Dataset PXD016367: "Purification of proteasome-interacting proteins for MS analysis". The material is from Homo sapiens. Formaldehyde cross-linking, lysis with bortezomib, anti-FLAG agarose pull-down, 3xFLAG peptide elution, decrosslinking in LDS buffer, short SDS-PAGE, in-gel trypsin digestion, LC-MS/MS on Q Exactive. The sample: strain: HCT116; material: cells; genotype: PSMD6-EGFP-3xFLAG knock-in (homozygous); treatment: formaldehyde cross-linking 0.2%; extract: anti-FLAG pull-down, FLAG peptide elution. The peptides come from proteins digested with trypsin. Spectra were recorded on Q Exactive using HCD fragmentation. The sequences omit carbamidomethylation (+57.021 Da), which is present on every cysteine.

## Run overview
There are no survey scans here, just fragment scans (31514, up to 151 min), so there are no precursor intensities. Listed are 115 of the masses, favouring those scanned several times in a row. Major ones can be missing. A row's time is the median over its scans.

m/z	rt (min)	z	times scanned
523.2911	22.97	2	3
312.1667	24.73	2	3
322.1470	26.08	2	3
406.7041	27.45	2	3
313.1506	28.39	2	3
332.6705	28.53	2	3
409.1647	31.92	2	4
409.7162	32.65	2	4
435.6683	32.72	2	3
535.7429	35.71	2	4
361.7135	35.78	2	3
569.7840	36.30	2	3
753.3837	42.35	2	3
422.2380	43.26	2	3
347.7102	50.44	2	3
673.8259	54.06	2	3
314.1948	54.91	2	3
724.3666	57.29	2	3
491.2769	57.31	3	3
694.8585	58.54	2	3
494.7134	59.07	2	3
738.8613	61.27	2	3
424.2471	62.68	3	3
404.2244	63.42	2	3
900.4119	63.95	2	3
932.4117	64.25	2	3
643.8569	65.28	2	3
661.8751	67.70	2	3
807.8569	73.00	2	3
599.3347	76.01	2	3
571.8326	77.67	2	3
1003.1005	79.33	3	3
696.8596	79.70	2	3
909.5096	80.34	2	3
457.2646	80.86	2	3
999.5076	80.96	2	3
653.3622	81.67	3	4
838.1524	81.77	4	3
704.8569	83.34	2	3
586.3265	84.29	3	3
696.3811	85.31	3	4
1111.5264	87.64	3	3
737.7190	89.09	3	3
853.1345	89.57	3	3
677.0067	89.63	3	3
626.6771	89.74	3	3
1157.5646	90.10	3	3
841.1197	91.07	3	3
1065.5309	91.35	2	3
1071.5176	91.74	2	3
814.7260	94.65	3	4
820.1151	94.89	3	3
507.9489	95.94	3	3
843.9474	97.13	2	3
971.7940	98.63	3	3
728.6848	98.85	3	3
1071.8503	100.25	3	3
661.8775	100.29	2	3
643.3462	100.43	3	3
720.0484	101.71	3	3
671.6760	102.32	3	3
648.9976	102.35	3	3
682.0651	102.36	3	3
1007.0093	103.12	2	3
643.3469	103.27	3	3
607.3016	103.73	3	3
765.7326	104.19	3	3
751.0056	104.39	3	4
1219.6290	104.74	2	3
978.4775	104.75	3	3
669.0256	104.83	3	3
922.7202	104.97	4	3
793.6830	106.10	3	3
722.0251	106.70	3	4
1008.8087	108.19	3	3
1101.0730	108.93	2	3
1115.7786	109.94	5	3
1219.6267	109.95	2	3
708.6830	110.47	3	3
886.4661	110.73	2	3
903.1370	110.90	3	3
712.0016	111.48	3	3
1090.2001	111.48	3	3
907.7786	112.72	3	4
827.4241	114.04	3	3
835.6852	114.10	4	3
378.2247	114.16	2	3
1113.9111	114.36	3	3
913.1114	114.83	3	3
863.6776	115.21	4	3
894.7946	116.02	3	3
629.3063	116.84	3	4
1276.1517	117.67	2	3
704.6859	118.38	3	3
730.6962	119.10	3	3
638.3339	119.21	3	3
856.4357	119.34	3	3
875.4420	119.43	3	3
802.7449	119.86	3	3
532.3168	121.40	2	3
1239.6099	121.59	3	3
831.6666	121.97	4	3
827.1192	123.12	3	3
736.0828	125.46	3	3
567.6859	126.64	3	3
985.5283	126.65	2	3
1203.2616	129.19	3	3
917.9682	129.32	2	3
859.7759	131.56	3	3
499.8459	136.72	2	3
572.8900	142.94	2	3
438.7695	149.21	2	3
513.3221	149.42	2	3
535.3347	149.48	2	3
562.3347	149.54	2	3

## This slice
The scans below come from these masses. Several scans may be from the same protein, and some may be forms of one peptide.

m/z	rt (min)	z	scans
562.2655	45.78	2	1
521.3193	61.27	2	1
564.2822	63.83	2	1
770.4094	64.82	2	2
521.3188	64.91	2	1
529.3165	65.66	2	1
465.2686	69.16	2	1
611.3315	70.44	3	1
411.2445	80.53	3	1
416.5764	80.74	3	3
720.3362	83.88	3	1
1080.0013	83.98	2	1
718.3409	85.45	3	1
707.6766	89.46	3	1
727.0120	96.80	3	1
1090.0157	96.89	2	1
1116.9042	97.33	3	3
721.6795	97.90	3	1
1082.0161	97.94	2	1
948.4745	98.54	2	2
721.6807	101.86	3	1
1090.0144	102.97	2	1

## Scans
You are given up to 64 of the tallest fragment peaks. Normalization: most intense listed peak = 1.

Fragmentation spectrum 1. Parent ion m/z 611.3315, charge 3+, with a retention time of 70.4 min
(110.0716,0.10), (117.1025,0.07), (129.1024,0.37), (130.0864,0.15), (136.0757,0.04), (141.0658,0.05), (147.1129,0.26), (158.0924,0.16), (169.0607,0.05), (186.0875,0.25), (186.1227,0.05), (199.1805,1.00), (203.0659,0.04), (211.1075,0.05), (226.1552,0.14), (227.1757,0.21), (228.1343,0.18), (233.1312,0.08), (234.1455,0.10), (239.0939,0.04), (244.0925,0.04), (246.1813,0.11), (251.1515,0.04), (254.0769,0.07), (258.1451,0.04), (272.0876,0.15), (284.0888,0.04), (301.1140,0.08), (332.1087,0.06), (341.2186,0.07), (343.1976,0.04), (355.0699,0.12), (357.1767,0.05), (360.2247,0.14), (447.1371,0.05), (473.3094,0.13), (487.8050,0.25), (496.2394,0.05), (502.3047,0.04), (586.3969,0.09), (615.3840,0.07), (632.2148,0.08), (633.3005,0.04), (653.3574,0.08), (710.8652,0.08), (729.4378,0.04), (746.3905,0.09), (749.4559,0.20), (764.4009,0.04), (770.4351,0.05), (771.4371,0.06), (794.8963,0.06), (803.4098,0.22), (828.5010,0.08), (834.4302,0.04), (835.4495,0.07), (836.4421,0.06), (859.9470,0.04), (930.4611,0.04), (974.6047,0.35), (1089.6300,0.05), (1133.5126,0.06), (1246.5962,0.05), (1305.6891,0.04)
Peptide call: IINADSEDPKYIINVK
Est. probability: 0.99
Assigned peaks: y1 +K 147.1129, y2 +V 246.1813, y3 +N 360.2247, y4 +I 473.3094, y5 +I 586.3969, y6 +Y 749.4559, y8 +PK 974.6047, y8^2 487.8050, y9 +D 1089.6300, y11^2 +SE 653.3574, y12^2 +D 710.8652, y13^2 +A 746.3905, y14^2 +N 803.4098, y15^2 +I 859.9470, b2 +II 227.1757, b3 +N 341.2186, b11 1246.5962, y1-H2O 129.1024, y1-NH3 130.0864, y3-NH3 343.1976, y14-NH3^2 794.8963, b15-H2O^2 834.4302, a2 199.1805, int NA-CO 158.0924, int NA 186.0875, int DS 203.0659, int PK 226.1552, int IN 228.1343, int NAD 301.1140, int DSE 332.1087, int DSED 447.1371, int PKYI 502.3047, int PKYII 615.3840, imm Y 136.0757

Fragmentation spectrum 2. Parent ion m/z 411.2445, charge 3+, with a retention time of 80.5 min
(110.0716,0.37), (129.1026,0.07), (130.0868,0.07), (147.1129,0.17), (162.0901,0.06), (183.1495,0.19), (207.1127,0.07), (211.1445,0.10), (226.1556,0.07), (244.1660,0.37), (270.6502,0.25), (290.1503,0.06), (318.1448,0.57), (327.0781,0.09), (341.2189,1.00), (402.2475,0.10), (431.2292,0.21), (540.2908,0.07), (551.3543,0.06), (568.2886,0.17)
Peptide call: [Delta:H(2)C(2)]-YQIHIPLPPK
Est. probability: 0.90
Assigned peaks: y1 +K 147.1129, y2 +P 244.1660, y3 +P 341.2189, y5 +PL 551.3543, b2 +[Delta:H(2)C(2)]-YQ 318.1448, b3 +I 431.2292, b4 +H 568.2886, y1-H2O 129.1026, y1-NH3 130.0868, y2-H2O 226.1556, a1 162.0901, a2 290.1503, a4 540.2908, int IP-CO 183.1495, int IP 211.1445, imm H 110.0716

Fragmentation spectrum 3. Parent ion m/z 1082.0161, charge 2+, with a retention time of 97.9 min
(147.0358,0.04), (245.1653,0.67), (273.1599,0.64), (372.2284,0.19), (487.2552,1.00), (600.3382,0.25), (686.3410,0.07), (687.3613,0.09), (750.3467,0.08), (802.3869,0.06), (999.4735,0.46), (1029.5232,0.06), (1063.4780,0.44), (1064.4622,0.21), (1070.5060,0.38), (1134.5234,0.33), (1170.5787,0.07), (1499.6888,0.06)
Peptide call: [Delta:H(2)C(2)]-FVVDLSDQVAPTDIEEGM[Oxidation]R
Est. probability: 0.90
Assigned peaks: y6 750.3467, y9 +PTD 1063.4780, y10 +A 1134.5234, b2 +[Delta:H(2)C(2)]-FV 273.1599, b3 +V 372.2284, b4 +D 487.2552, b5 +L 600.3382, b6 +S 687.3613, b7 +D 802.3869, b9 +QV 1029.5232, y9-CH4SO 999.4735, y10-CH4SO 1070.5060, y14-CH4SO 1499.6888, a2 245.1653

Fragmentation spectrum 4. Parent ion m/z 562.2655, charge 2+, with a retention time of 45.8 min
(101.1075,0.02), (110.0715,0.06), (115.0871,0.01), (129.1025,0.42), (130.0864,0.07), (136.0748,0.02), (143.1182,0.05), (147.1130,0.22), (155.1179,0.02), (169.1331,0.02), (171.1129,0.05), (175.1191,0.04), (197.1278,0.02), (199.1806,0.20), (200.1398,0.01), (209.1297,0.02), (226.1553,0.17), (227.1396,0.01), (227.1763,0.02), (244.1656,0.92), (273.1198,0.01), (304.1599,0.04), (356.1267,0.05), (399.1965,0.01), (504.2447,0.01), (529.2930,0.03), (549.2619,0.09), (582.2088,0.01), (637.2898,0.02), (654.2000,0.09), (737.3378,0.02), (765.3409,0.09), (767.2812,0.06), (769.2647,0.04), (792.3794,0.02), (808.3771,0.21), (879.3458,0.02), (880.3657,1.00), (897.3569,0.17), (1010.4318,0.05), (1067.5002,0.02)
Peptide call: IINADSEDPK plus a sodium ion in place of a proton (+21.982 Da), site not determined
Est. probability: 0.90
Assigned peaks: y1 +K 147.1130, y2 +P 244.1656, y8 897.3569, y9 +I 1010.4318, b2 +II 227.1763, b5 +NAD[Cation:Na] 549.2619, b7 +SE 765.3409, b8 +D 880.3657, y1-H2O 129.1025, y1-NH3 130.0864, y2-H2O 226.1553, y2-NH3 227.1396, y8-H2O 879.3458, a2 199.1806, imm K 101.1075

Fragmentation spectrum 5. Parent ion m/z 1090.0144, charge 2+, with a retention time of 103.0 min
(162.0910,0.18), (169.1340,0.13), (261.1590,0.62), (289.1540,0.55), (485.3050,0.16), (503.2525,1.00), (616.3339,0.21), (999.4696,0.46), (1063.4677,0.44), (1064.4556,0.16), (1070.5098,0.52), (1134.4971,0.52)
Peptide call: [Acetyl]-FVVDLSDQVAPTDIEEGM[Oxidation]R
Est. probability: 0.35
Assigned peaks: y9 1063.4677, y10 +A 1134.4971, b2 +[Acetyl]-FV 289.1540, b4 +VD 503.2525, b5 +L 616.3339, y9-CH4SO 999.4696, y10-CH4SO 1070.5098, a1 162.0910, a2 261.1590

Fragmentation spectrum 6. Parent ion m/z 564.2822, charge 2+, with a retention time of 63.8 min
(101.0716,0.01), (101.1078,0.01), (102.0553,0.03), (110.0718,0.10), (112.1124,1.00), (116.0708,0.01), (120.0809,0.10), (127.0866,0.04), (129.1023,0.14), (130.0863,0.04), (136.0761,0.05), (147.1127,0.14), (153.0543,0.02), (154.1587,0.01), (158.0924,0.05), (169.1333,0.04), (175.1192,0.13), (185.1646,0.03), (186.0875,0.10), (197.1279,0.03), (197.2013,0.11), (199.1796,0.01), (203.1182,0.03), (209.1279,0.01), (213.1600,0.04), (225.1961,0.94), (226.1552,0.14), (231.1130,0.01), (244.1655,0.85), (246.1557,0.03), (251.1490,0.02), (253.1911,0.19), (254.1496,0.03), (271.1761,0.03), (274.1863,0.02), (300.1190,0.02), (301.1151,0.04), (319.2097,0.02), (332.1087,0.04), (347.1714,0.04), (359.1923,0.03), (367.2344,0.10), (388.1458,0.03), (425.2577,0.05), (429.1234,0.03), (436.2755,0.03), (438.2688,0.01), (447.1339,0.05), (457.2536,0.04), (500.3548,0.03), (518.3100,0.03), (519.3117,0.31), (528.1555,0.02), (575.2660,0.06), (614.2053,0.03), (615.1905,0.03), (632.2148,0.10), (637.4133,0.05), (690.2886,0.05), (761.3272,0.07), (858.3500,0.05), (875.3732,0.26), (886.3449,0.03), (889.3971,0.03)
Peptide call: [Delta:H(2)C(2)]-IINADSEDPK
Est. probability: 0.90
Assigned peaks: y1 +K 147.1127, y2 +P 244.1655, y3 +D 359.1923, y5 +SE 575.2660, y6 +D 690.2886, y7 +A 761.3272, y8 +N 875.3732, b2 +[Delta:H(2)C(2)]-II 253.1911, b3 +N 367.2344, b4 +A 438.2688, y1-H2O 129.1023, y1-NH3 130.0863, y2-H2O 226.1552, y8-NH3 858.3500, a1 112.1124, a2 225.1961, int NA-CO 158.0924, int NA 186.0875, int NAD 301.1151, int DSE 332.1087, int NADS 388.1458, int DSED 447.1339, imm K 101.1078, imm E 102.0553

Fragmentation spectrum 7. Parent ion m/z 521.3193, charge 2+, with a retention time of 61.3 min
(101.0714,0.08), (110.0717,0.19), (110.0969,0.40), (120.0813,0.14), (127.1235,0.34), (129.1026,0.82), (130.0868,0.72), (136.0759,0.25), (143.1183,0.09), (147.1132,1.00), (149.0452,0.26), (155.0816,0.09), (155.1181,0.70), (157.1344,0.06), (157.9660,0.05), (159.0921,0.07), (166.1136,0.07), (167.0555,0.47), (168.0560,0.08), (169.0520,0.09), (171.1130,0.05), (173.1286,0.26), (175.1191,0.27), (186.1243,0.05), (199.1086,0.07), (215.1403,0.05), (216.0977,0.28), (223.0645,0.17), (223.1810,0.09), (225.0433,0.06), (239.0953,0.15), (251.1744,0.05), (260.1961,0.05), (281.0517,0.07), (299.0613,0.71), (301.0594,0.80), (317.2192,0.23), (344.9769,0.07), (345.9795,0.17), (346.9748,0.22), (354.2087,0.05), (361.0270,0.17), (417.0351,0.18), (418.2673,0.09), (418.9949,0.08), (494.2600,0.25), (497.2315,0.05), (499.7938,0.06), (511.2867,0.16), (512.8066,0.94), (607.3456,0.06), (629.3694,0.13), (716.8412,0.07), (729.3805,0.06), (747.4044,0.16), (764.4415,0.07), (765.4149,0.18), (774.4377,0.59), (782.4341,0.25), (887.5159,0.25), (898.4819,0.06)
Peptide call: [Delta:H(2)C(2)]-KINELTGIK
Est. probability: 0.90
Assigned peaks: y1 +K 147.1132, y2 +I 260.1961, y3 +G 317.2192, y4 +T 418.2673, y7 +NEL 774.4377, y8 +I 887.5159, b1 +[Delta:H(2)C(2)]-K 155.1181, b4 +INE 511.2867, b7 +LTG 782.4341, y1-H2O 129.1026, y1-NH3 130.0868, b2-NH3 251.1744, b4-NH3 494.2600, b5-NH3 607.3456, b6-H2O^2 354.2087, b7-NH3 765.4149, a1 127.1235, prec-NH3^2 512.8066, int GI-CO 143.1183, int GI 171.1130, int LT 215.1403

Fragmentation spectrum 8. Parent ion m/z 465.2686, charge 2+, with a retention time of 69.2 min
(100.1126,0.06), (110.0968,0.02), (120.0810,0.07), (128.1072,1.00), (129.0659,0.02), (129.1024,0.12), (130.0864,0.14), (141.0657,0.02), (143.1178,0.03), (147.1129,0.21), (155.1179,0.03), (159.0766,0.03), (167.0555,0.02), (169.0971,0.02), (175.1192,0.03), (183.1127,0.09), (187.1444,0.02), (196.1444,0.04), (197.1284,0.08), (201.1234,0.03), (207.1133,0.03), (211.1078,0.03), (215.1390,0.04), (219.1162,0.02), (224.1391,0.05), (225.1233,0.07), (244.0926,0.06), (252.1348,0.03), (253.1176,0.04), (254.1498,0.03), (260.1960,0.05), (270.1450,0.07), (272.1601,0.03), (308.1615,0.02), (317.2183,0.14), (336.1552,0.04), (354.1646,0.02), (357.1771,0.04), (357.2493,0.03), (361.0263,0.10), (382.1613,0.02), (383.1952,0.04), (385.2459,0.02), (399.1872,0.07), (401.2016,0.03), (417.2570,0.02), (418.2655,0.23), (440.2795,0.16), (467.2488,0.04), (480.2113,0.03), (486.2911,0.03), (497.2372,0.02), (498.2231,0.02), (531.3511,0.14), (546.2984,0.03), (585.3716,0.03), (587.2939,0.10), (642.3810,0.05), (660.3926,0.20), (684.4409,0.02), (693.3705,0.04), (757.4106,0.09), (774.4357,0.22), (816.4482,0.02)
Relative to scan 7, this peptide measures about 112.10 Da lighter. Recurring here: that scan's y1, y2, y3, y4 and y7. Shifted by that mass: scan 7's b4 to 399.1872 (b3 here).
Peptide call: [Acetyl]-INELTGIK
Est. probability: 0.60
Assigned peaks: y1 +K 147.1129, y2 +I 260.1960, y3 +G 317.2183, y4 +T 418.2655, y5 +L 531.3511, y6 +E 660.3926, y7 +N 774.4357, b2 +[Acetyl]-IN 270.1450, b3 +E 399.1872, y1-H2O 129.1024, y1-NH3 130.0864, y4-NH3^2 201.1234, y6-H2O 642.3810, y7-NH3 757.4106, b2-H2O 252.1348, b2-NH3 253.1176, b3-NH3 382.1613, a1 128.1072, int TG-H2O 141.0657, int TG 159.0766, int LT-CO 187.1444, int LT-H2O 197.1284, int LT 215.1390, int NE 244.0926, int LTG-H2O 254.1498, int LTG 272.1601, int NEL 357.1771, int LTGI 385.2459, int ELTG 401.2016

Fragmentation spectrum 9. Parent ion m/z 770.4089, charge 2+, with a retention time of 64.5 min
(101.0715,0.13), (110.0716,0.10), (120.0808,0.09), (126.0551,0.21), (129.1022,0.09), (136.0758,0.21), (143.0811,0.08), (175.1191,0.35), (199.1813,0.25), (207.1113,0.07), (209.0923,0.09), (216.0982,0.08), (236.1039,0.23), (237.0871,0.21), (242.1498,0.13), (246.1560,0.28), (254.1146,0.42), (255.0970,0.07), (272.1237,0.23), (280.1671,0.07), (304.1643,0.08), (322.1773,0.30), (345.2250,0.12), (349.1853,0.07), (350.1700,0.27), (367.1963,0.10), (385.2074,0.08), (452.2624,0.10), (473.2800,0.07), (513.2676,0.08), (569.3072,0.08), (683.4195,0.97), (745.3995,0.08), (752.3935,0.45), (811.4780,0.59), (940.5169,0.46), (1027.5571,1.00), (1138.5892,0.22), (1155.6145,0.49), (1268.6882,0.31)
Peptide call: [Acetyl]-QTLQSEQPLQVAR
Est. probability: 0.85
Assigned peaks: y1 +R 175.1191, y2 +A 246.1560, y3 +V 345.2250, y4 +Q 473.2800, y6 +PL 683.4195, y7 +Q 811.4780, y8 +E 940.5169, y9 +S 1027.5571, y10 +Q 1155.6145, y11 +L 1268.6882, b2 +[Acetyl]-QT 272.1237, b3 +L 385.2074, b4 +Q 513.2676, y10-NH3 1138.5892, y10-H2O^2 569.3072, b2-H2O 254.1146, b2-NH3 255.0970, b3-H2O 367.1963, a1 143.0811, int QS 216.0982, int LQ 242.1498, imm Q 101.0715

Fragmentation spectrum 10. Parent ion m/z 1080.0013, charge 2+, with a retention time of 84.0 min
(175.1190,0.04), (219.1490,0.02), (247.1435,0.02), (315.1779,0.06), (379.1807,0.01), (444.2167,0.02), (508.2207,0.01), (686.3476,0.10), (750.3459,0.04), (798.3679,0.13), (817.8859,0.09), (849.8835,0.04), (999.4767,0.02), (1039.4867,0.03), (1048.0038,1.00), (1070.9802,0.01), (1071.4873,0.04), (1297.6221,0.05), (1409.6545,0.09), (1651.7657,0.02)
Peptide call: FVVDLSDQVAPTDIEEGM[Oxidation]R with a sodium ion in place of a proton (+21.982 Da); the site is not settled
Est. probability: 0.40
Assigned peaks: y1 +R 175.1190, y3 +GM[Oxidation] 379.1807, y4 +E 508.2207, y6 +IE 750.3459, b2 +FV 247.1435, b7 798.3679, b13 1409.6545, b15 +IE 1651.7657, y3-CH4SO 315.1779, y4-CH4SO 444.2167, y6-CH4SO 686.3476, y9-CH4SO 999.4767, a2 219.1490, prec-CH4SO^2 1048.0038, prec-H2O^2 1070.9802, prec-NH3^2 1071.4873

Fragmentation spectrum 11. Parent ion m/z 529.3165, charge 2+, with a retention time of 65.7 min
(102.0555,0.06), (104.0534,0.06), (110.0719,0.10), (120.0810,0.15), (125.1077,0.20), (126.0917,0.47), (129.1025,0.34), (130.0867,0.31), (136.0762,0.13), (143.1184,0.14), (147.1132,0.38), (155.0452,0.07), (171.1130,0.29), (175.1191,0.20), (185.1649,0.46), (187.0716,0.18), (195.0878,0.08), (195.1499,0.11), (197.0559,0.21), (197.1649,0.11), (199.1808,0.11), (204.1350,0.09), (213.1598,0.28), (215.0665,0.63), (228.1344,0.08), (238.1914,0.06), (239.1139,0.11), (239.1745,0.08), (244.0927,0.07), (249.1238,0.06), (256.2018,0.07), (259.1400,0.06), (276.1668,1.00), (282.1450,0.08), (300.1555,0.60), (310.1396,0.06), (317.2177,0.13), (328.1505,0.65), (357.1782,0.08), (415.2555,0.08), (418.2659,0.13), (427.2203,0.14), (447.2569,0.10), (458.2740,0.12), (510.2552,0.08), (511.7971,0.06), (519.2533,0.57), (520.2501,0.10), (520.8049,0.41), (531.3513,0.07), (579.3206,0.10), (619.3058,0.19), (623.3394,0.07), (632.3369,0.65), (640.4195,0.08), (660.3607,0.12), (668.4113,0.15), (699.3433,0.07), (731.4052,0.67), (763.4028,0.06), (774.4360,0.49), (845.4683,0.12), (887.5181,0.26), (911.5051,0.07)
Compared with scan 7, the neutral mass is about 15.99 Da heavier. The peaks in common include that scan's y1, y3, y4, y7 and y8. Shifted by that mass: scan 7's b1 to 171.1130.
Peptide call: [Acetyl]-KINELTGIK
Est. probability: 0.70
Close rivals: K[Acetyl]INELTGIK - 0.20
Assigned peaks for the leading candidate: y1 +K 147.1132, y3 +GI 317.2177, y4 +T 418.2659, y5 +L 531.3513, y7 +NE 774.4360, y8 +I 887.5181, b1 +[Acetyl]-K 171.1130, y1-H2O 129.1025, y1-NH3 130.0867, b4-NH3 510.2552, b5-NH3 623.3394, b8-H2O^2 447.2569, a1 143.1184, a2 256.2018, prec-NH3^2 520.8049, int INE 357.1782, imm E 102.0555

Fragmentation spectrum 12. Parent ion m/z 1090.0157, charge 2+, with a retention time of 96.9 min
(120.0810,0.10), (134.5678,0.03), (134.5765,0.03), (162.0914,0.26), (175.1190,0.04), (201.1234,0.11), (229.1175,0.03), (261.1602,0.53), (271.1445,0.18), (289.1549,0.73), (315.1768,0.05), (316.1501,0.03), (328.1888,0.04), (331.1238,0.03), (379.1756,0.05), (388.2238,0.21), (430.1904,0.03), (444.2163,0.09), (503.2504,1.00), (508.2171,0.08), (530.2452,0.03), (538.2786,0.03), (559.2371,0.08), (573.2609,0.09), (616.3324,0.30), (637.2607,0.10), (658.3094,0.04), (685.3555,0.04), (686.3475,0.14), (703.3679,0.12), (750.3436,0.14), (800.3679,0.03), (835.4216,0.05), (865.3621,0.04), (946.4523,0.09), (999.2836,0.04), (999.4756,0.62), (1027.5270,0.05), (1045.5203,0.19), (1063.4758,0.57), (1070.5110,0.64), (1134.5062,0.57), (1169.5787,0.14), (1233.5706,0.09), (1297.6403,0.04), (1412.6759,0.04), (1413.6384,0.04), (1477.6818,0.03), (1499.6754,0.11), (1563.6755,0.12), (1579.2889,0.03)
Against scan 3, this peptide measures about 16.00 Da heavier. Shared peaks include that scan's y6, y9 and y10. Moved by the same mass: scan 3's b2 to 289.1549, b3 to 388.2238, b4 to 503.2504, b5 to 616.3324, b6 to 703.3679.
Peptide call: [Acetyl]-FVVDLSDQVAPTDIEEGM[Oxidation]R
Est. probability: 0.90
Assigned peaks: y1 +R 175.1190, y3 +GM[Oxidation] 379.1756, y4 +E 508.2171, y5 +E 637.2607, y6 +I 750.3436, y7 +D 865.3621, y9 +PT 1063.4758, y10 +A 1134.5062, y11 +V 1233.5706, y14 +SDQ 1563.6755, b2 +[Acetyl]-FV 289.1549, b3 +V 388.2238, b4 +D 503.2504, b5 +L 616.3324, b6 +S 703.3679, b8 +DQ 946.4523, b9 +V 1045.5203, y3-CH4SO 315.1768, y4-CH4SO 444.2163, y5-CH4SO 573.2609, y6-CH4SO 686.3475, y9-CH4SO 999.4756, y10-CH4SO 1070.5110, y10-NH3^2 559.2371, y11-CH4SO 1169.5787, b2-H2O 271.1445, b6-H2O 685.3555, b12-NH3 1297.6403, b13-NH3 1412.6759, a1 162.0914, a2 261.1602, int LS 201.1234, int DL 229.1175, int DLS 316.1501, int VDL 328.1888, int SDQ 331.1238, int SDQV 430.1904, imm F 120.0810

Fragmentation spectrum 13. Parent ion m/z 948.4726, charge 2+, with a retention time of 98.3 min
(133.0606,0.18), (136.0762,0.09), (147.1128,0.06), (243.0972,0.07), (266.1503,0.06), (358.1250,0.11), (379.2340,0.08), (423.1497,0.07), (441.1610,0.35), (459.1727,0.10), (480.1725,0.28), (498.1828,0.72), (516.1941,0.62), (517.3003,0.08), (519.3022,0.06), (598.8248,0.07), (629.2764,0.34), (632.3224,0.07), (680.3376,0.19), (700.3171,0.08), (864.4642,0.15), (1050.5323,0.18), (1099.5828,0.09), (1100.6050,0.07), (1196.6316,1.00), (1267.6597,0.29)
Peptide call: [Delta:H(2)C(2)]-ESDTGLAPPALWDLAADK
Est. probability: 0.90
Assigned peaks: y1 +K 147.1128, y5 517.3003, y6 +D 632.3224, y10 1099.5828, y11 +P 1196.6316, y11^2 598.8248, y12 +A 1267.6597, b2 +[Delta:H(2)C(2)]-ES 243.0972, b3 +D 358.1250, b4 +T 459.1727, b5 +G 516.1941, b6 +L 629.2764, b7 +A 700.3171, b4-H2O 441.1610, b5-H2O 498.1828, int APP 266.1503, int LAPP 379.2340, int PPALWD 680.3376

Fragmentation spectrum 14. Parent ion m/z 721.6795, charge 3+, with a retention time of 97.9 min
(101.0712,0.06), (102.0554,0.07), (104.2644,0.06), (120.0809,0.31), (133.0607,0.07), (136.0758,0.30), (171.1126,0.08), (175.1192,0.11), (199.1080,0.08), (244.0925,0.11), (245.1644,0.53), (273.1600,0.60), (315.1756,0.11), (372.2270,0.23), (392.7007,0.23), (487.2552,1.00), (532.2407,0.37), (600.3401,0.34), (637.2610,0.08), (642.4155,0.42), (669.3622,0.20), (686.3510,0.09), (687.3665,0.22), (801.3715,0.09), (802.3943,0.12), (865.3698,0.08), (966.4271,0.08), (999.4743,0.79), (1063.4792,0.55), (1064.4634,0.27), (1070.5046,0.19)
Same neutral mass as scan 3, in a different charge state and at about the same time. Recurring here: that scan's b2, b3, b4, b5, b6, b7 and y9.
Peptide call: [Delta:H(2)C(2)]-FVVDLSDQVAPTDIEEGM[Oxidation]R
Est. probability: 0.90
Assigned peaks: y1 +R 175.1192, y5 637.2610, y7 +DI 865.3698, y8 +T 966.4271, y9 +P 1063.4792, y9^2 532.2407, b2 +[Delta:H(2)C(2)]-FV 273.1600, b3 +V 372.2270, b4 +D 487.2552, b5 +L 600.3401, b6 +S 687.3665, b7 +D 802.3943, y3-CH4SO 315.1756, y6-CH4SO 686.3510, y7-CH4SO 801.3715, y9-CH4SO 999.4743, y10-CH4SO 1070.5046, b6-H2O 669.3622, a2 245.1644, int VA 171.1126, int PT 199.1080, int DQ 244.0925, imm Q 101.0712, imm E 102.0554, imm F 120.0809

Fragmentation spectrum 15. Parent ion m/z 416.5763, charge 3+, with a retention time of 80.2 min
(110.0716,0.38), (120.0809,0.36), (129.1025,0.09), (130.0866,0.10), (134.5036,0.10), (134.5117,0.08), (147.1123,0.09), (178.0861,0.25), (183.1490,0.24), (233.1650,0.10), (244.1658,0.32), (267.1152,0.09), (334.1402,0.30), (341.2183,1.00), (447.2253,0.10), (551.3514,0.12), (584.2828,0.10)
Relative to scan 2, the neutral mass is about 16.00 Da heavier. The peaks in common include that scan's y1, y2, y3 and y5. Shifted by that mass: that scan's b2 to 334.1402, b3 to 447.2253, b4 to 584.2828.
Peptide call: [Acetyl]-YQIHIPLPPK
Est. probability: 0.85
Assigned peaks: y1 +K 147.1123, y2 +P 244.1658, y3 +P 341.2183, y5 +PL 551.3514, b2 +[Acetyl]-YQ 334.1402, b3 +I 447.2253, b4 +H 584.2828, y1-H2O 129.1025, y1-NH3 130.0866, a1 178.0861, imm H 110.0716

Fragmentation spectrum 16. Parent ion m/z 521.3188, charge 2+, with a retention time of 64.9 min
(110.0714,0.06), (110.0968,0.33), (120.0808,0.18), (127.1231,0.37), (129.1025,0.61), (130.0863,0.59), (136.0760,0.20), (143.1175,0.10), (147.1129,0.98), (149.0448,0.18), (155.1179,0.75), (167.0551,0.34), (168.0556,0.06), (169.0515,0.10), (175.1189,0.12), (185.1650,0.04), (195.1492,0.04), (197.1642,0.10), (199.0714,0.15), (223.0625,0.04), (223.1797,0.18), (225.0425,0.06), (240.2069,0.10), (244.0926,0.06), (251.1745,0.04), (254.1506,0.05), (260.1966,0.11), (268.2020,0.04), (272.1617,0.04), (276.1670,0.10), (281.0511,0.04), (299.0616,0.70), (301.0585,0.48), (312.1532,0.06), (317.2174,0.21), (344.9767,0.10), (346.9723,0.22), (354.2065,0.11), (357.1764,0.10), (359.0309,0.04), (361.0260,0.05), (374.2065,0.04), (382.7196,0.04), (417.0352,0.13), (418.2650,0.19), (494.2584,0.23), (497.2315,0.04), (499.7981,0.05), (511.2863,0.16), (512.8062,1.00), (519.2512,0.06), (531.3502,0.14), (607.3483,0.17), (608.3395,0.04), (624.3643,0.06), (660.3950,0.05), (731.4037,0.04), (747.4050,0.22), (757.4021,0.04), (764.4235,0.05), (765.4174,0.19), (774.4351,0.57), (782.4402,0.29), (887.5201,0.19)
The same precursor as scan 7, but 4 min later. Recurring here: that scan's b4, b7, y1, y2, y3, y4, y7 and y8.
Peptide call: [Delta:H(2)C(2)]-KINELTGIK
Est. probability: 0.90
Assigned peaks: y1 +K 147.1129, y2 +I 260.1966, y3 +G 317.2174, y4 +T 418.2650, y5 +L 531.3502, y6 +E 660.3950, y7 +N 774.4351, y8 +I 887.5201, b1 +[Delta:H(2)C(2)]-K 155.1179, b2 +I 268.2020, b4 +NE 511.2863, b7 +LTG 782.4402, y1-H2O 129.1025, y1-NH3 130.0863, y7-NH3 757.4021, b2-NH3 251.1745, b4-NH3 494.2584, b5-NH3 607.3483, b6-H2O^2 354.2065, b7-H2O 764.4235, b7-NH3 765.4174, b7-H2O^2 382.7196, a1 127.1231, a2 240.2069, prec-NH3^2 512.8062, int NE 244.0926, int LTG-H2O 254.1506, int LTG 272.1617, int INE 357.1764

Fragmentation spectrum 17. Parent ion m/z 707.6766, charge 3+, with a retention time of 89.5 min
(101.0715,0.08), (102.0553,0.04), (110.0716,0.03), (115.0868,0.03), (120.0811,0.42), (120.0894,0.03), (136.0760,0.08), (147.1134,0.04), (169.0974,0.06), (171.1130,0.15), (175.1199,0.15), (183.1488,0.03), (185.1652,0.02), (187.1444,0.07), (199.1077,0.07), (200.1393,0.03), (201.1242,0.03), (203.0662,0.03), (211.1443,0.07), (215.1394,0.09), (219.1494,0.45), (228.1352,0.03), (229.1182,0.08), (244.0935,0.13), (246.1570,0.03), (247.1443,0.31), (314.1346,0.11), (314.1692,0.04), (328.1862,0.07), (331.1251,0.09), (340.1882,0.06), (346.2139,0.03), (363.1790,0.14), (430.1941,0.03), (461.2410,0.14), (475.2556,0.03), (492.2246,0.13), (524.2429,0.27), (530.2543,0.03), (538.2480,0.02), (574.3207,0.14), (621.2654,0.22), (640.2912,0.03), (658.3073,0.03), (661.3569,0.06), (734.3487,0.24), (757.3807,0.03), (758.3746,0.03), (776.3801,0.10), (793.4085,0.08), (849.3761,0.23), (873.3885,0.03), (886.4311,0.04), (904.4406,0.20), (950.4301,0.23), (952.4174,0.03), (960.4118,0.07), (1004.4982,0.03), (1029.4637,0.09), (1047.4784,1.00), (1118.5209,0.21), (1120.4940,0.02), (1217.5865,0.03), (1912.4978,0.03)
Peptide call: FVVDLSDQVAPTDIEEGMR
Est. probability: 0.99
Assigned peaks: y1 +R 175.1199, y3 +GM 363.1790, y4 +E 492.2246, y5 +E 621.2654, y6 +I 734.3487, y7 +D 849.3761, y8 +T 950.4301, y9 +P 1047.4784, y9^2 524.2429, y10 +A 1118.5209, y11 +V 1217.5865, b2 +FV 247.1443, b3 +V 346.2139, b4 +D 461.2410, b5 +L 574.3207, b6 +S 661.3569, b7 +D 776.3801, b8 +Q 904.4406, y9-H2O 1029.4637, b7-H2O 758.3746, b8-H2O 886.4311, a2 219.1494, int AP 169.0974, int VA 171.1130, int PT 199.1077, int QV-CO 200.1393, int LS 201.1242, int SD 203.0662, int QV 228.1352, int DL 229.1182, int DQ 244.0935, int PTD 314.1346, int VVD 314.1692, int VDL 328.1862, int SDQ 331.1251, int SDQV 430.1941, imm Q 101.0715, imm E 102.0553, imm F 120.0811

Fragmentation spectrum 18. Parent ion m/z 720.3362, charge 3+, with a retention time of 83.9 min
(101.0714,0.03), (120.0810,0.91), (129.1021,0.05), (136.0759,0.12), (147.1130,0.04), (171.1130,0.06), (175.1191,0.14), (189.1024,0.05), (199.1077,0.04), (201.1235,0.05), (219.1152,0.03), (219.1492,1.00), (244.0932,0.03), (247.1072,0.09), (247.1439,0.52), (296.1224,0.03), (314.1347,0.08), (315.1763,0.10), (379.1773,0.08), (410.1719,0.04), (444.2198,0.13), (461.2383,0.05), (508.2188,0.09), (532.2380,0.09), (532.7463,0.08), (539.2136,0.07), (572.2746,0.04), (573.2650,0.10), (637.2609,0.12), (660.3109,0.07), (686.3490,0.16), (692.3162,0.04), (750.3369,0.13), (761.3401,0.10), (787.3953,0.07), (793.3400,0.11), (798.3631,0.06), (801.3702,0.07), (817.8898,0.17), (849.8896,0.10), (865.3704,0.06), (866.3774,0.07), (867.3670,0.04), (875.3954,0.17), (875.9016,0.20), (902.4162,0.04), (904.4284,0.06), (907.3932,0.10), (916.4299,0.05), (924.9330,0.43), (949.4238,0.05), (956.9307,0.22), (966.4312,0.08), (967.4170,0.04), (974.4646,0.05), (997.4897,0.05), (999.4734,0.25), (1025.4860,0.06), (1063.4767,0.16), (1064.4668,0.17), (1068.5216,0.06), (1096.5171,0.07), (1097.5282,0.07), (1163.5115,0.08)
Compared with scan 14, the neutral mass is about 4.03 Da lighter. The peaks in common include that scan's y1, y5, y7, y8, y9 and y9^2. Moved by the same mass: scan 14's b7 to 798.3631.
Peptide call: FVVDLSDQVAPTDIEEGM[Oxidation]R + a sodium ion in place of a proton (+21.982 Da) (site open)
Est. probability: 0.90
Assigned peaks: y1 +R 175.1191, y3 +GM[Oxidation] 379.1773, y4 +E 508.2188, y5 +E 637.2609, y6 +I 750.3369, y7 +D 865.3704, y8 +T 966.4312, y9 +P 1063.4767, y9^2 532.2380, y14^2 793.3400, y15^2 +L 849.8896, y16^2 +D 907.3932, y17^2 +V 956.9307, b2 +FV 247.1439, b4 +VD 461.2383, b7 +LSD[Cation:Na] 798.3631, b9 +QV 1025.4860, b10 +A 1096.5171, y3-CH4SO 315.1763, y4-CH4SO 444.2198, y5-CH4SO 573.2650, y6-CH4SO 686.3490, y7-CH4SO 801.3702, y8-CH4SO 902.4162, y9-CH4SO 999.4734, y14-CH4SO^2 761.3401, y15-CH4SO^2 817.8898, y16-CH4SO^2 875.3954, y17-CH4SO^2 924.9330, a2 219.1492, a9 997.4897, int VA 171.1130, int PT 199.1077, int LS 201.1235, int PTD-H2O 296.1224, int PTD 314.1347, imm Q 101.0714, imm F 120.0810, y16-CH4SO^2 isotope 875.9016, b10 isotope 1097.5282

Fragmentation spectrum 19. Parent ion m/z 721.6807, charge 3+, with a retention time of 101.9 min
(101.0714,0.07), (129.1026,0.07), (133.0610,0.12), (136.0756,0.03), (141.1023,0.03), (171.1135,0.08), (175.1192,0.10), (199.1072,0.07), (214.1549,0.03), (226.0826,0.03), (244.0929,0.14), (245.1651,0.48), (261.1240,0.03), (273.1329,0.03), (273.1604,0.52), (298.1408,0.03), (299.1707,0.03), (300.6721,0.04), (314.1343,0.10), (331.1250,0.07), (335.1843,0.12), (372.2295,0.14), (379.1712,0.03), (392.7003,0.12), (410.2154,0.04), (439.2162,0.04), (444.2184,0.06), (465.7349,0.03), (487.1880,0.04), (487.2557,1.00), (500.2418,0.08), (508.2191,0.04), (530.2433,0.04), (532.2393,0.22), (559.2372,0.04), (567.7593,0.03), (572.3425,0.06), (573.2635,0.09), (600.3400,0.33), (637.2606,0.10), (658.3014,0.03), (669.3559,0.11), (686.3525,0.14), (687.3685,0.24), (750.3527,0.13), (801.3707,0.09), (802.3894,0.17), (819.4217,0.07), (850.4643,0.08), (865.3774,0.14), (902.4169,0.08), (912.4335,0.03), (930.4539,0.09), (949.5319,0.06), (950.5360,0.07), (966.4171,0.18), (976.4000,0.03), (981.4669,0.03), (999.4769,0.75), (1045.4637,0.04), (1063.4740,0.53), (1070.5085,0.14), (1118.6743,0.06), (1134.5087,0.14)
The same neutral mass as scan 3, in a different charge state, but 4 min later. Shared peaks include scan 3's b3, b4, b5, b6, b7, y6, y9 and y10.
Peptide call: [Delta:H(2)C(2)]-FVVDLSDQVAPTDIEEGM[Oxidation]R
Est. probability: 0.90
Assigned peaks: y1 +R 175.1192, y3 +GM[Oxidation] 379.1712, y4 +E 508.2191, y5 +E 637.2606, y6 +I 750.3527, y7 +D 865.3774, y8 +T 966.4171, y9 +P 1063.4740, y9^2 532.2393, y10 +A 1134.5087, y10^2 567.7593, b2 +[Delta:H(2)C(2)]-FV 273.1604, b3 +V 372.2295, b4 +D 487.2557, b5 +L 600.3400, b6 +S 687.3685, b7 +D 802.3894, b8 +Q 930.4539, y4-CH4SO 444.2184, y5-CH4SO 573.2635, y6-CH4SO 686.3525, y7-CH4SO 801.3707, y8-CH4SO 902.4169, y9-CH4SO 999.4769, y9-H2O 1045.4637, y9-CH4SO^2 500.2418, y10-CH4SO 1070.5085, y10-NH3^2 559.2372, b6-H2O 669.3559, a2 245.1651, a5 572.3425, int VA 171.1135, int PT 199.1072, int DQ 244.0929, int QVA 299.1707, int PTD 314.1343, int SDQ 331.1250, imm Q 101.0714

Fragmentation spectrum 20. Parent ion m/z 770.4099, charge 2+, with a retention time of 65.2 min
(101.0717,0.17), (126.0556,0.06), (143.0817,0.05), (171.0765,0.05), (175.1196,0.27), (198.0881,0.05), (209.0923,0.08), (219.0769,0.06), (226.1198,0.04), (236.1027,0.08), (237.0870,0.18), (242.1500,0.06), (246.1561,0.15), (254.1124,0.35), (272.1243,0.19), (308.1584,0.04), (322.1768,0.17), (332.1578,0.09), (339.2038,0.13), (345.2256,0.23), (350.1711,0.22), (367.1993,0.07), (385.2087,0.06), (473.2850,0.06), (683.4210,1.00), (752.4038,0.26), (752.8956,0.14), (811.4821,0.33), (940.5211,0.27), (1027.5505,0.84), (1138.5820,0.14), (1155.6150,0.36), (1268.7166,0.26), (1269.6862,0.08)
The same precursor as scan 9. The peaks in common include scan 9's y2, y3, y4, y6, y7, y8, y9 and y10.
Peptide call: [Acetyl]-QTLQSEQPLQVAR
Est. probability: 0.90
Assigned peaks: y1 +R 175.1196, y2 +A 246.1561, y3 +V 345.2256, y4 +Q 473.2850, y6 +PL 683.4210, y7 +Q 811.4821, y8 +E 940.5211, y9 +S 1027.5505, y10 +Q 1155.6150, b1 +[Acetyl]-Q 171.0765, b2 +T 272.1243, b3 +L 385.2087, y10-NH3 1138.5820, b2-H2O 254.1124, b3-H2O 367.1993, a1 143.0817, int QP 226.1198, int LQ 242.1500, int QPL 339.2038, imm Q 101.0717

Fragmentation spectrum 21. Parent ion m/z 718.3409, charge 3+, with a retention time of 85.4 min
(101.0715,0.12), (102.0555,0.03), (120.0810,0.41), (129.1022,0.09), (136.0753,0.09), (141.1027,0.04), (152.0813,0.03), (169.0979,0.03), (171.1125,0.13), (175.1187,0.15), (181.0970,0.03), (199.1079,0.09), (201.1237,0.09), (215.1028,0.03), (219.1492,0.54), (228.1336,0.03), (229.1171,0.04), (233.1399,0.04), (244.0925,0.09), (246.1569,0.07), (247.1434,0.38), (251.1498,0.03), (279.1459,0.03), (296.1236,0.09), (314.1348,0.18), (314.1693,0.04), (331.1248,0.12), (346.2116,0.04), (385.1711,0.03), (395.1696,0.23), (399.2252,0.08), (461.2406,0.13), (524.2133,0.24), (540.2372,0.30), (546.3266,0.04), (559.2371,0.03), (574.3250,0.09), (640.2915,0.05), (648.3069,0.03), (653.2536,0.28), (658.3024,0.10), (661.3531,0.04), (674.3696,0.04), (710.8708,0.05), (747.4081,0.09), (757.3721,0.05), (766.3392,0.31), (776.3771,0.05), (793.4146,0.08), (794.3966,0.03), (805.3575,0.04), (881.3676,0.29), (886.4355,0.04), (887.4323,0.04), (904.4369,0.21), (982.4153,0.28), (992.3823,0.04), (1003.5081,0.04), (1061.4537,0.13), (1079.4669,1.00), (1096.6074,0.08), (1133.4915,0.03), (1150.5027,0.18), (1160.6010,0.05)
Against scan 17, this peptide measures about 31.99 Da heavier. The peaks in common include scan 17's b2, b3, b4, b5, b6, b7, b8 and y1. Moved by the same mass: scan 17's y3 to 395.1696, y4 to 524.2133, y5 to 653.2536, y6 to 766.3392, y7 to 881.3676.
Peptide call: FVVDLSDQVAPTDIEEGM[Dioxidation]R
Est. probability: 0.85
Assigned peaks: y1 +R 175.1187, y3 +GM[Dioxidation] 395.1696, y4 +E 524.2133, y5 +E 653.2536, y6 +I 766.3392, y7 +D 881.3676, y8 +T 982.4153, y9 +P 1079.4669, y9^2 540.2372, y10 +A 1150.5027, b2 +FV 247.1434, b3 +V 346.2116, b4 +D 461.2406, b5 +L 574.3250, b6 +S 661.3531, b7 +D 776.3771, b8 +Q 904.4369, b9 +V 1003.5081, y9-H2O 1061.4537, b8-H2O 886.4355, a2 219.1492, a5 546.3266, int AP-CO 141.1027, int AP 169.0979, int VA 171.1125, int PT-H2O 181.0970, int PT 199.1079, int LS 201.1237, int VD 215.1028, int QV 228.1336, int DL 229.1171, int DQ 244.0925, int PTD-H2O 296.1236, int PTD 314.1348, int VVD 314.1693, int SDQ 331.1248, int APTD 385.1711, imm Q 101.0715, imm E 102.0555, imm F 120.0810, b8-H2O isotope 887.4323

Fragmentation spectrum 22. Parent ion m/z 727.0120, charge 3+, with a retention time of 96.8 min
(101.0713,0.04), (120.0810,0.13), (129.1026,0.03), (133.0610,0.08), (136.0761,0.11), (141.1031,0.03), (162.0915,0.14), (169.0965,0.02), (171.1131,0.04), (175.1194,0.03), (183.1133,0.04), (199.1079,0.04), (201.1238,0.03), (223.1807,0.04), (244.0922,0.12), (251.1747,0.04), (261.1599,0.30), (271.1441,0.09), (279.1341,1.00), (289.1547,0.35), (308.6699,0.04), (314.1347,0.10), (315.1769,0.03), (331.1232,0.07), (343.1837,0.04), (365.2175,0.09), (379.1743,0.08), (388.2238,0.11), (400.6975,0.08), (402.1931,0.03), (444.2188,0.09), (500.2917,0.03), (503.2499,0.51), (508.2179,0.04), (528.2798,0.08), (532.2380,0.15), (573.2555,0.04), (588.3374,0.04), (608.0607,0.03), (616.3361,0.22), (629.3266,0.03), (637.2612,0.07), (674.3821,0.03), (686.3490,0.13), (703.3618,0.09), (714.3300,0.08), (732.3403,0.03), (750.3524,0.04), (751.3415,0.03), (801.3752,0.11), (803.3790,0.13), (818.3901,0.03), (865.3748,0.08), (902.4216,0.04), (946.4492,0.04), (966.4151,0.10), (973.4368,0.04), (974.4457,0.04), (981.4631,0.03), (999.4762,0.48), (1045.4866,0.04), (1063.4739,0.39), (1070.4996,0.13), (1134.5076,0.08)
The same neutral mass as scan 12, at another charge and at about the same time. The peaks in common include scan 12's y1, y3, y4, y5, y6, y7, y9 and y10.
Peptide call: [Acetyl]-FVVDLSDQVAPTDIEEGM[Oxidation]R
Est. probability: 0.90
Assigned peaks: y1 +R 175.1194, y3 +GM[Oxidation] 379.1743, y4 +E 508.2179, y5 +E 637.2612, y6 +I 750.3524, y7 +D 865.3748, y8 +T 966.4151, y9 +P 1063.4739, y9^2 532.2380, y10 +A 1134.5076, b2 +[Acetyl]-FV 289.1547, b3 +V 388.2238, b4 +D 503.2499, b5 +L 616.3361, b6 +S 703.3618, b7 +D 818.3901, b8 +Q 946.4492, y3-CH4SO 315.1769, y4-CH4SO 444.2188, y6-CH4SO 686.3490, y6-H2O 732.3403, y7-CH4SO 801.3752, y8-CH4SO 902.4216, y9-CH4SO 999.4762, b2-H2O 271.1441, a1 162.0915, a2 261.1599, a5 588.3374, int AP-CO 141.1031, int AP 169.0965, int VA 171.1131, int LS-H2O 183.1133, int PT 199.1079, int LS 201.1238, int DQ 244.0922, int PTD 314.1347, int SDQ 331.1232, imm Q 101.0713, imm F 120.0810

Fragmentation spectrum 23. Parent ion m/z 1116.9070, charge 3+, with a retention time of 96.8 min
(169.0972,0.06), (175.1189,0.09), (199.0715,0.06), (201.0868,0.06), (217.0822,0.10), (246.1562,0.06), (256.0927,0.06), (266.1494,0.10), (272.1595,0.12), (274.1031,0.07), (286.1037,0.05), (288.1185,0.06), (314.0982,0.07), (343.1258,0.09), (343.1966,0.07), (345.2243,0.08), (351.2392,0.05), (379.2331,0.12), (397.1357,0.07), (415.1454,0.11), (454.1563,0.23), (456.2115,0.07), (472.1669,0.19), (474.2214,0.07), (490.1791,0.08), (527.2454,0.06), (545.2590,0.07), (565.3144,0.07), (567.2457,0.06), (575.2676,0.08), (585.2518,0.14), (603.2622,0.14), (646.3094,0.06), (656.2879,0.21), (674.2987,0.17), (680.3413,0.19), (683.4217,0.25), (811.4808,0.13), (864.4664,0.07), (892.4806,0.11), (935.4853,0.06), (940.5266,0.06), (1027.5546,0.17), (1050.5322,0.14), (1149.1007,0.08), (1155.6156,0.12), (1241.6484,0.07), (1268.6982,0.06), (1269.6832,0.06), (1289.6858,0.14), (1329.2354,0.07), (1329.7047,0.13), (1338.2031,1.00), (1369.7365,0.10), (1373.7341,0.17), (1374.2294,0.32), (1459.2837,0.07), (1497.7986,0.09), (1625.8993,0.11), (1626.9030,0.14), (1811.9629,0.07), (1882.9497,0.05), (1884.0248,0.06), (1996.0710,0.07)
Relative to scan 20, this peptide measures about 1808.89 Da heavier. The peaks in common include scan 20's y1, y2, y3, y6, y7, y8, y9 and y10.
Peptide call: ESDTGLAPPALWDLAADKQTLQSEQPLQVAR
Est. probability: 0.99
Assigned peaks: y1 +R 175.1189, y2 +A 246.1562, y3 +V 345.2243, y6 +PLQ 683.4217, y7 +Q 811.4808, y8 +E 940.5266, y9 +S 1027.5546, y10 +Q 1155.6156, y11 +L 1268.6982, y12 +T 1369.7365, y13 +Q 1497.7986, y14 +K 1625.8993, y16 +AD 1811.9629, y18 +LA 1996.0710, y20^2 +WD 1149.1007, y23^2 +PAL 1289.6858, y24^2 +P 1338.2031, y25^2 +A 1373.7341, b2 +ES 217.0822, b5 +DTG 490.1791, b6 +L 603.2622, b7 +A 674.2987, y24-NH3^2 1329.7047, b2-H2O 199.0715, b3-H2O 314.0982, b4-H2O 415.1454, b5-H2O 472.1669, b6-H2O 585.2518, b7-H2O 656.2879, a6 575.2676, a7 646.3094, int AP 169.0972, int DTG-H2O 256.0927, int APP 266.1494, int TGL 272.1595, int DTG 274.1031, int QTL 343.1966, int LAPP 379.2331, int PPALW 565.3144, int PPALWD 680.3413, y25^2 isotope 1374.2294, y14 isotope 1626.9030

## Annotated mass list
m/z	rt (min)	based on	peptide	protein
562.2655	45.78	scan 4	IINADSEDPK with a sodium ion in place of a proton (+21.982 Da) (unlocalised)	PSMC2
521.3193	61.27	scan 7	[Delta:H(2)C(2)]-KINELTGIK	PSMC2
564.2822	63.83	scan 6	[Delta:H(2)C(2)]-IINADSEDPK	PSMC2
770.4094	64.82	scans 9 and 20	[Acetyl]-QTLQSEQPLQVAR	PSMC2
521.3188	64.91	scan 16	[Delta:H(2)C(2)]-KINELTGIK	PSMC2
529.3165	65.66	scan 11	[Acetyl]-KINELTGIK (site uncertain)	PSMC2
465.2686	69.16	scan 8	[Acetyl]-INELTGIK (uncertain)	PSMC2, if the peptide is right
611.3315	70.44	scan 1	IINADSEDPKYIINVK	PSMC2
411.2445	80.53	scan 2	[Delta:H(2)C(2)]-YQIHIPLPPK	PSMC2
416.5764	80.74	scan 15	[Acetyl]-YQIHIPLPPK	PSMC2
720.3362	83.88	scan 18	FVVDLSDQVAPTDIEEGM[Oxidation]R with a sodium ion in place of a proton (+21.982 Da) (unlocalised)	PSMC2
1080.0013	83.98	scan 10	FVVDLSDQVAPTDIEEGM[Oxidation]R + a sodium ion in place of a proton (+21.982 Da) (site open) (only a guess)	PSMC2, if the peptide is right
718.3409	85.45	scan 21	FVVDLSDQVAPTDIEEGM[Dioxidation]R	PSMC2
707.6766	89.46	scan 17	FVVDLSDQVAPTDIEEGMR	PSMC2
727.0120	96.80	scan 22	[Acetyl]-FVVDLSDQVAPTDIEEGM[Oxidation]R	PSMC2
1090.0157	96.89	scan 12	[Acetyl]-FVVDLSDQVAPTDIEEGM[Oxidation]R	PSMC2
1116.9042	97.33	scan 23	ESDTGLAPPALWDLAADKQTLQSEQPLQVAR	PSMC2
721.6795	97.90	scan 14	[Delta:H(2)C(2)]-FVVDLSDQVAPTDIEEGM[Oxidation]R	PSMC2
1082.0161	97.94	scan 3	[Delta:H(2)C(2)]-FVVDLSDQVAPTDIEEGM[Oxidation]R	PSMC2
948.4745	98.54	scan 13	[Delta:H(2)C(2)]-ESDTGLAPPALWDLAADK	PSMC2
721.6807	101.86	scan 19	[Delta:H(2)C(2)]-FVVDLSDQVAPTDIEEGM[Oxidation]R	PSMC2
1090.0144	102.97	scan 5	[Acetyl]-FVVDLSDQVAPTDIEEGM[Oxidation]R (only a guess)	PSMC2, if the peptide is right

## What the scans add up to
- Scans 1, 2, 3, 4, 6, 7, 9, 11, 12, 13, 14, 15, 16, 17, 18, 19, 20, 21, 22 and 23: 8 peptides of 26S proteasome regulatory subunit 7 (PSMC2, P35998). These scans cover residues 58-97, 101-116, 121-139 and 147-156 of its 433 residues. Scans 5, 8 and 10 may belong here too.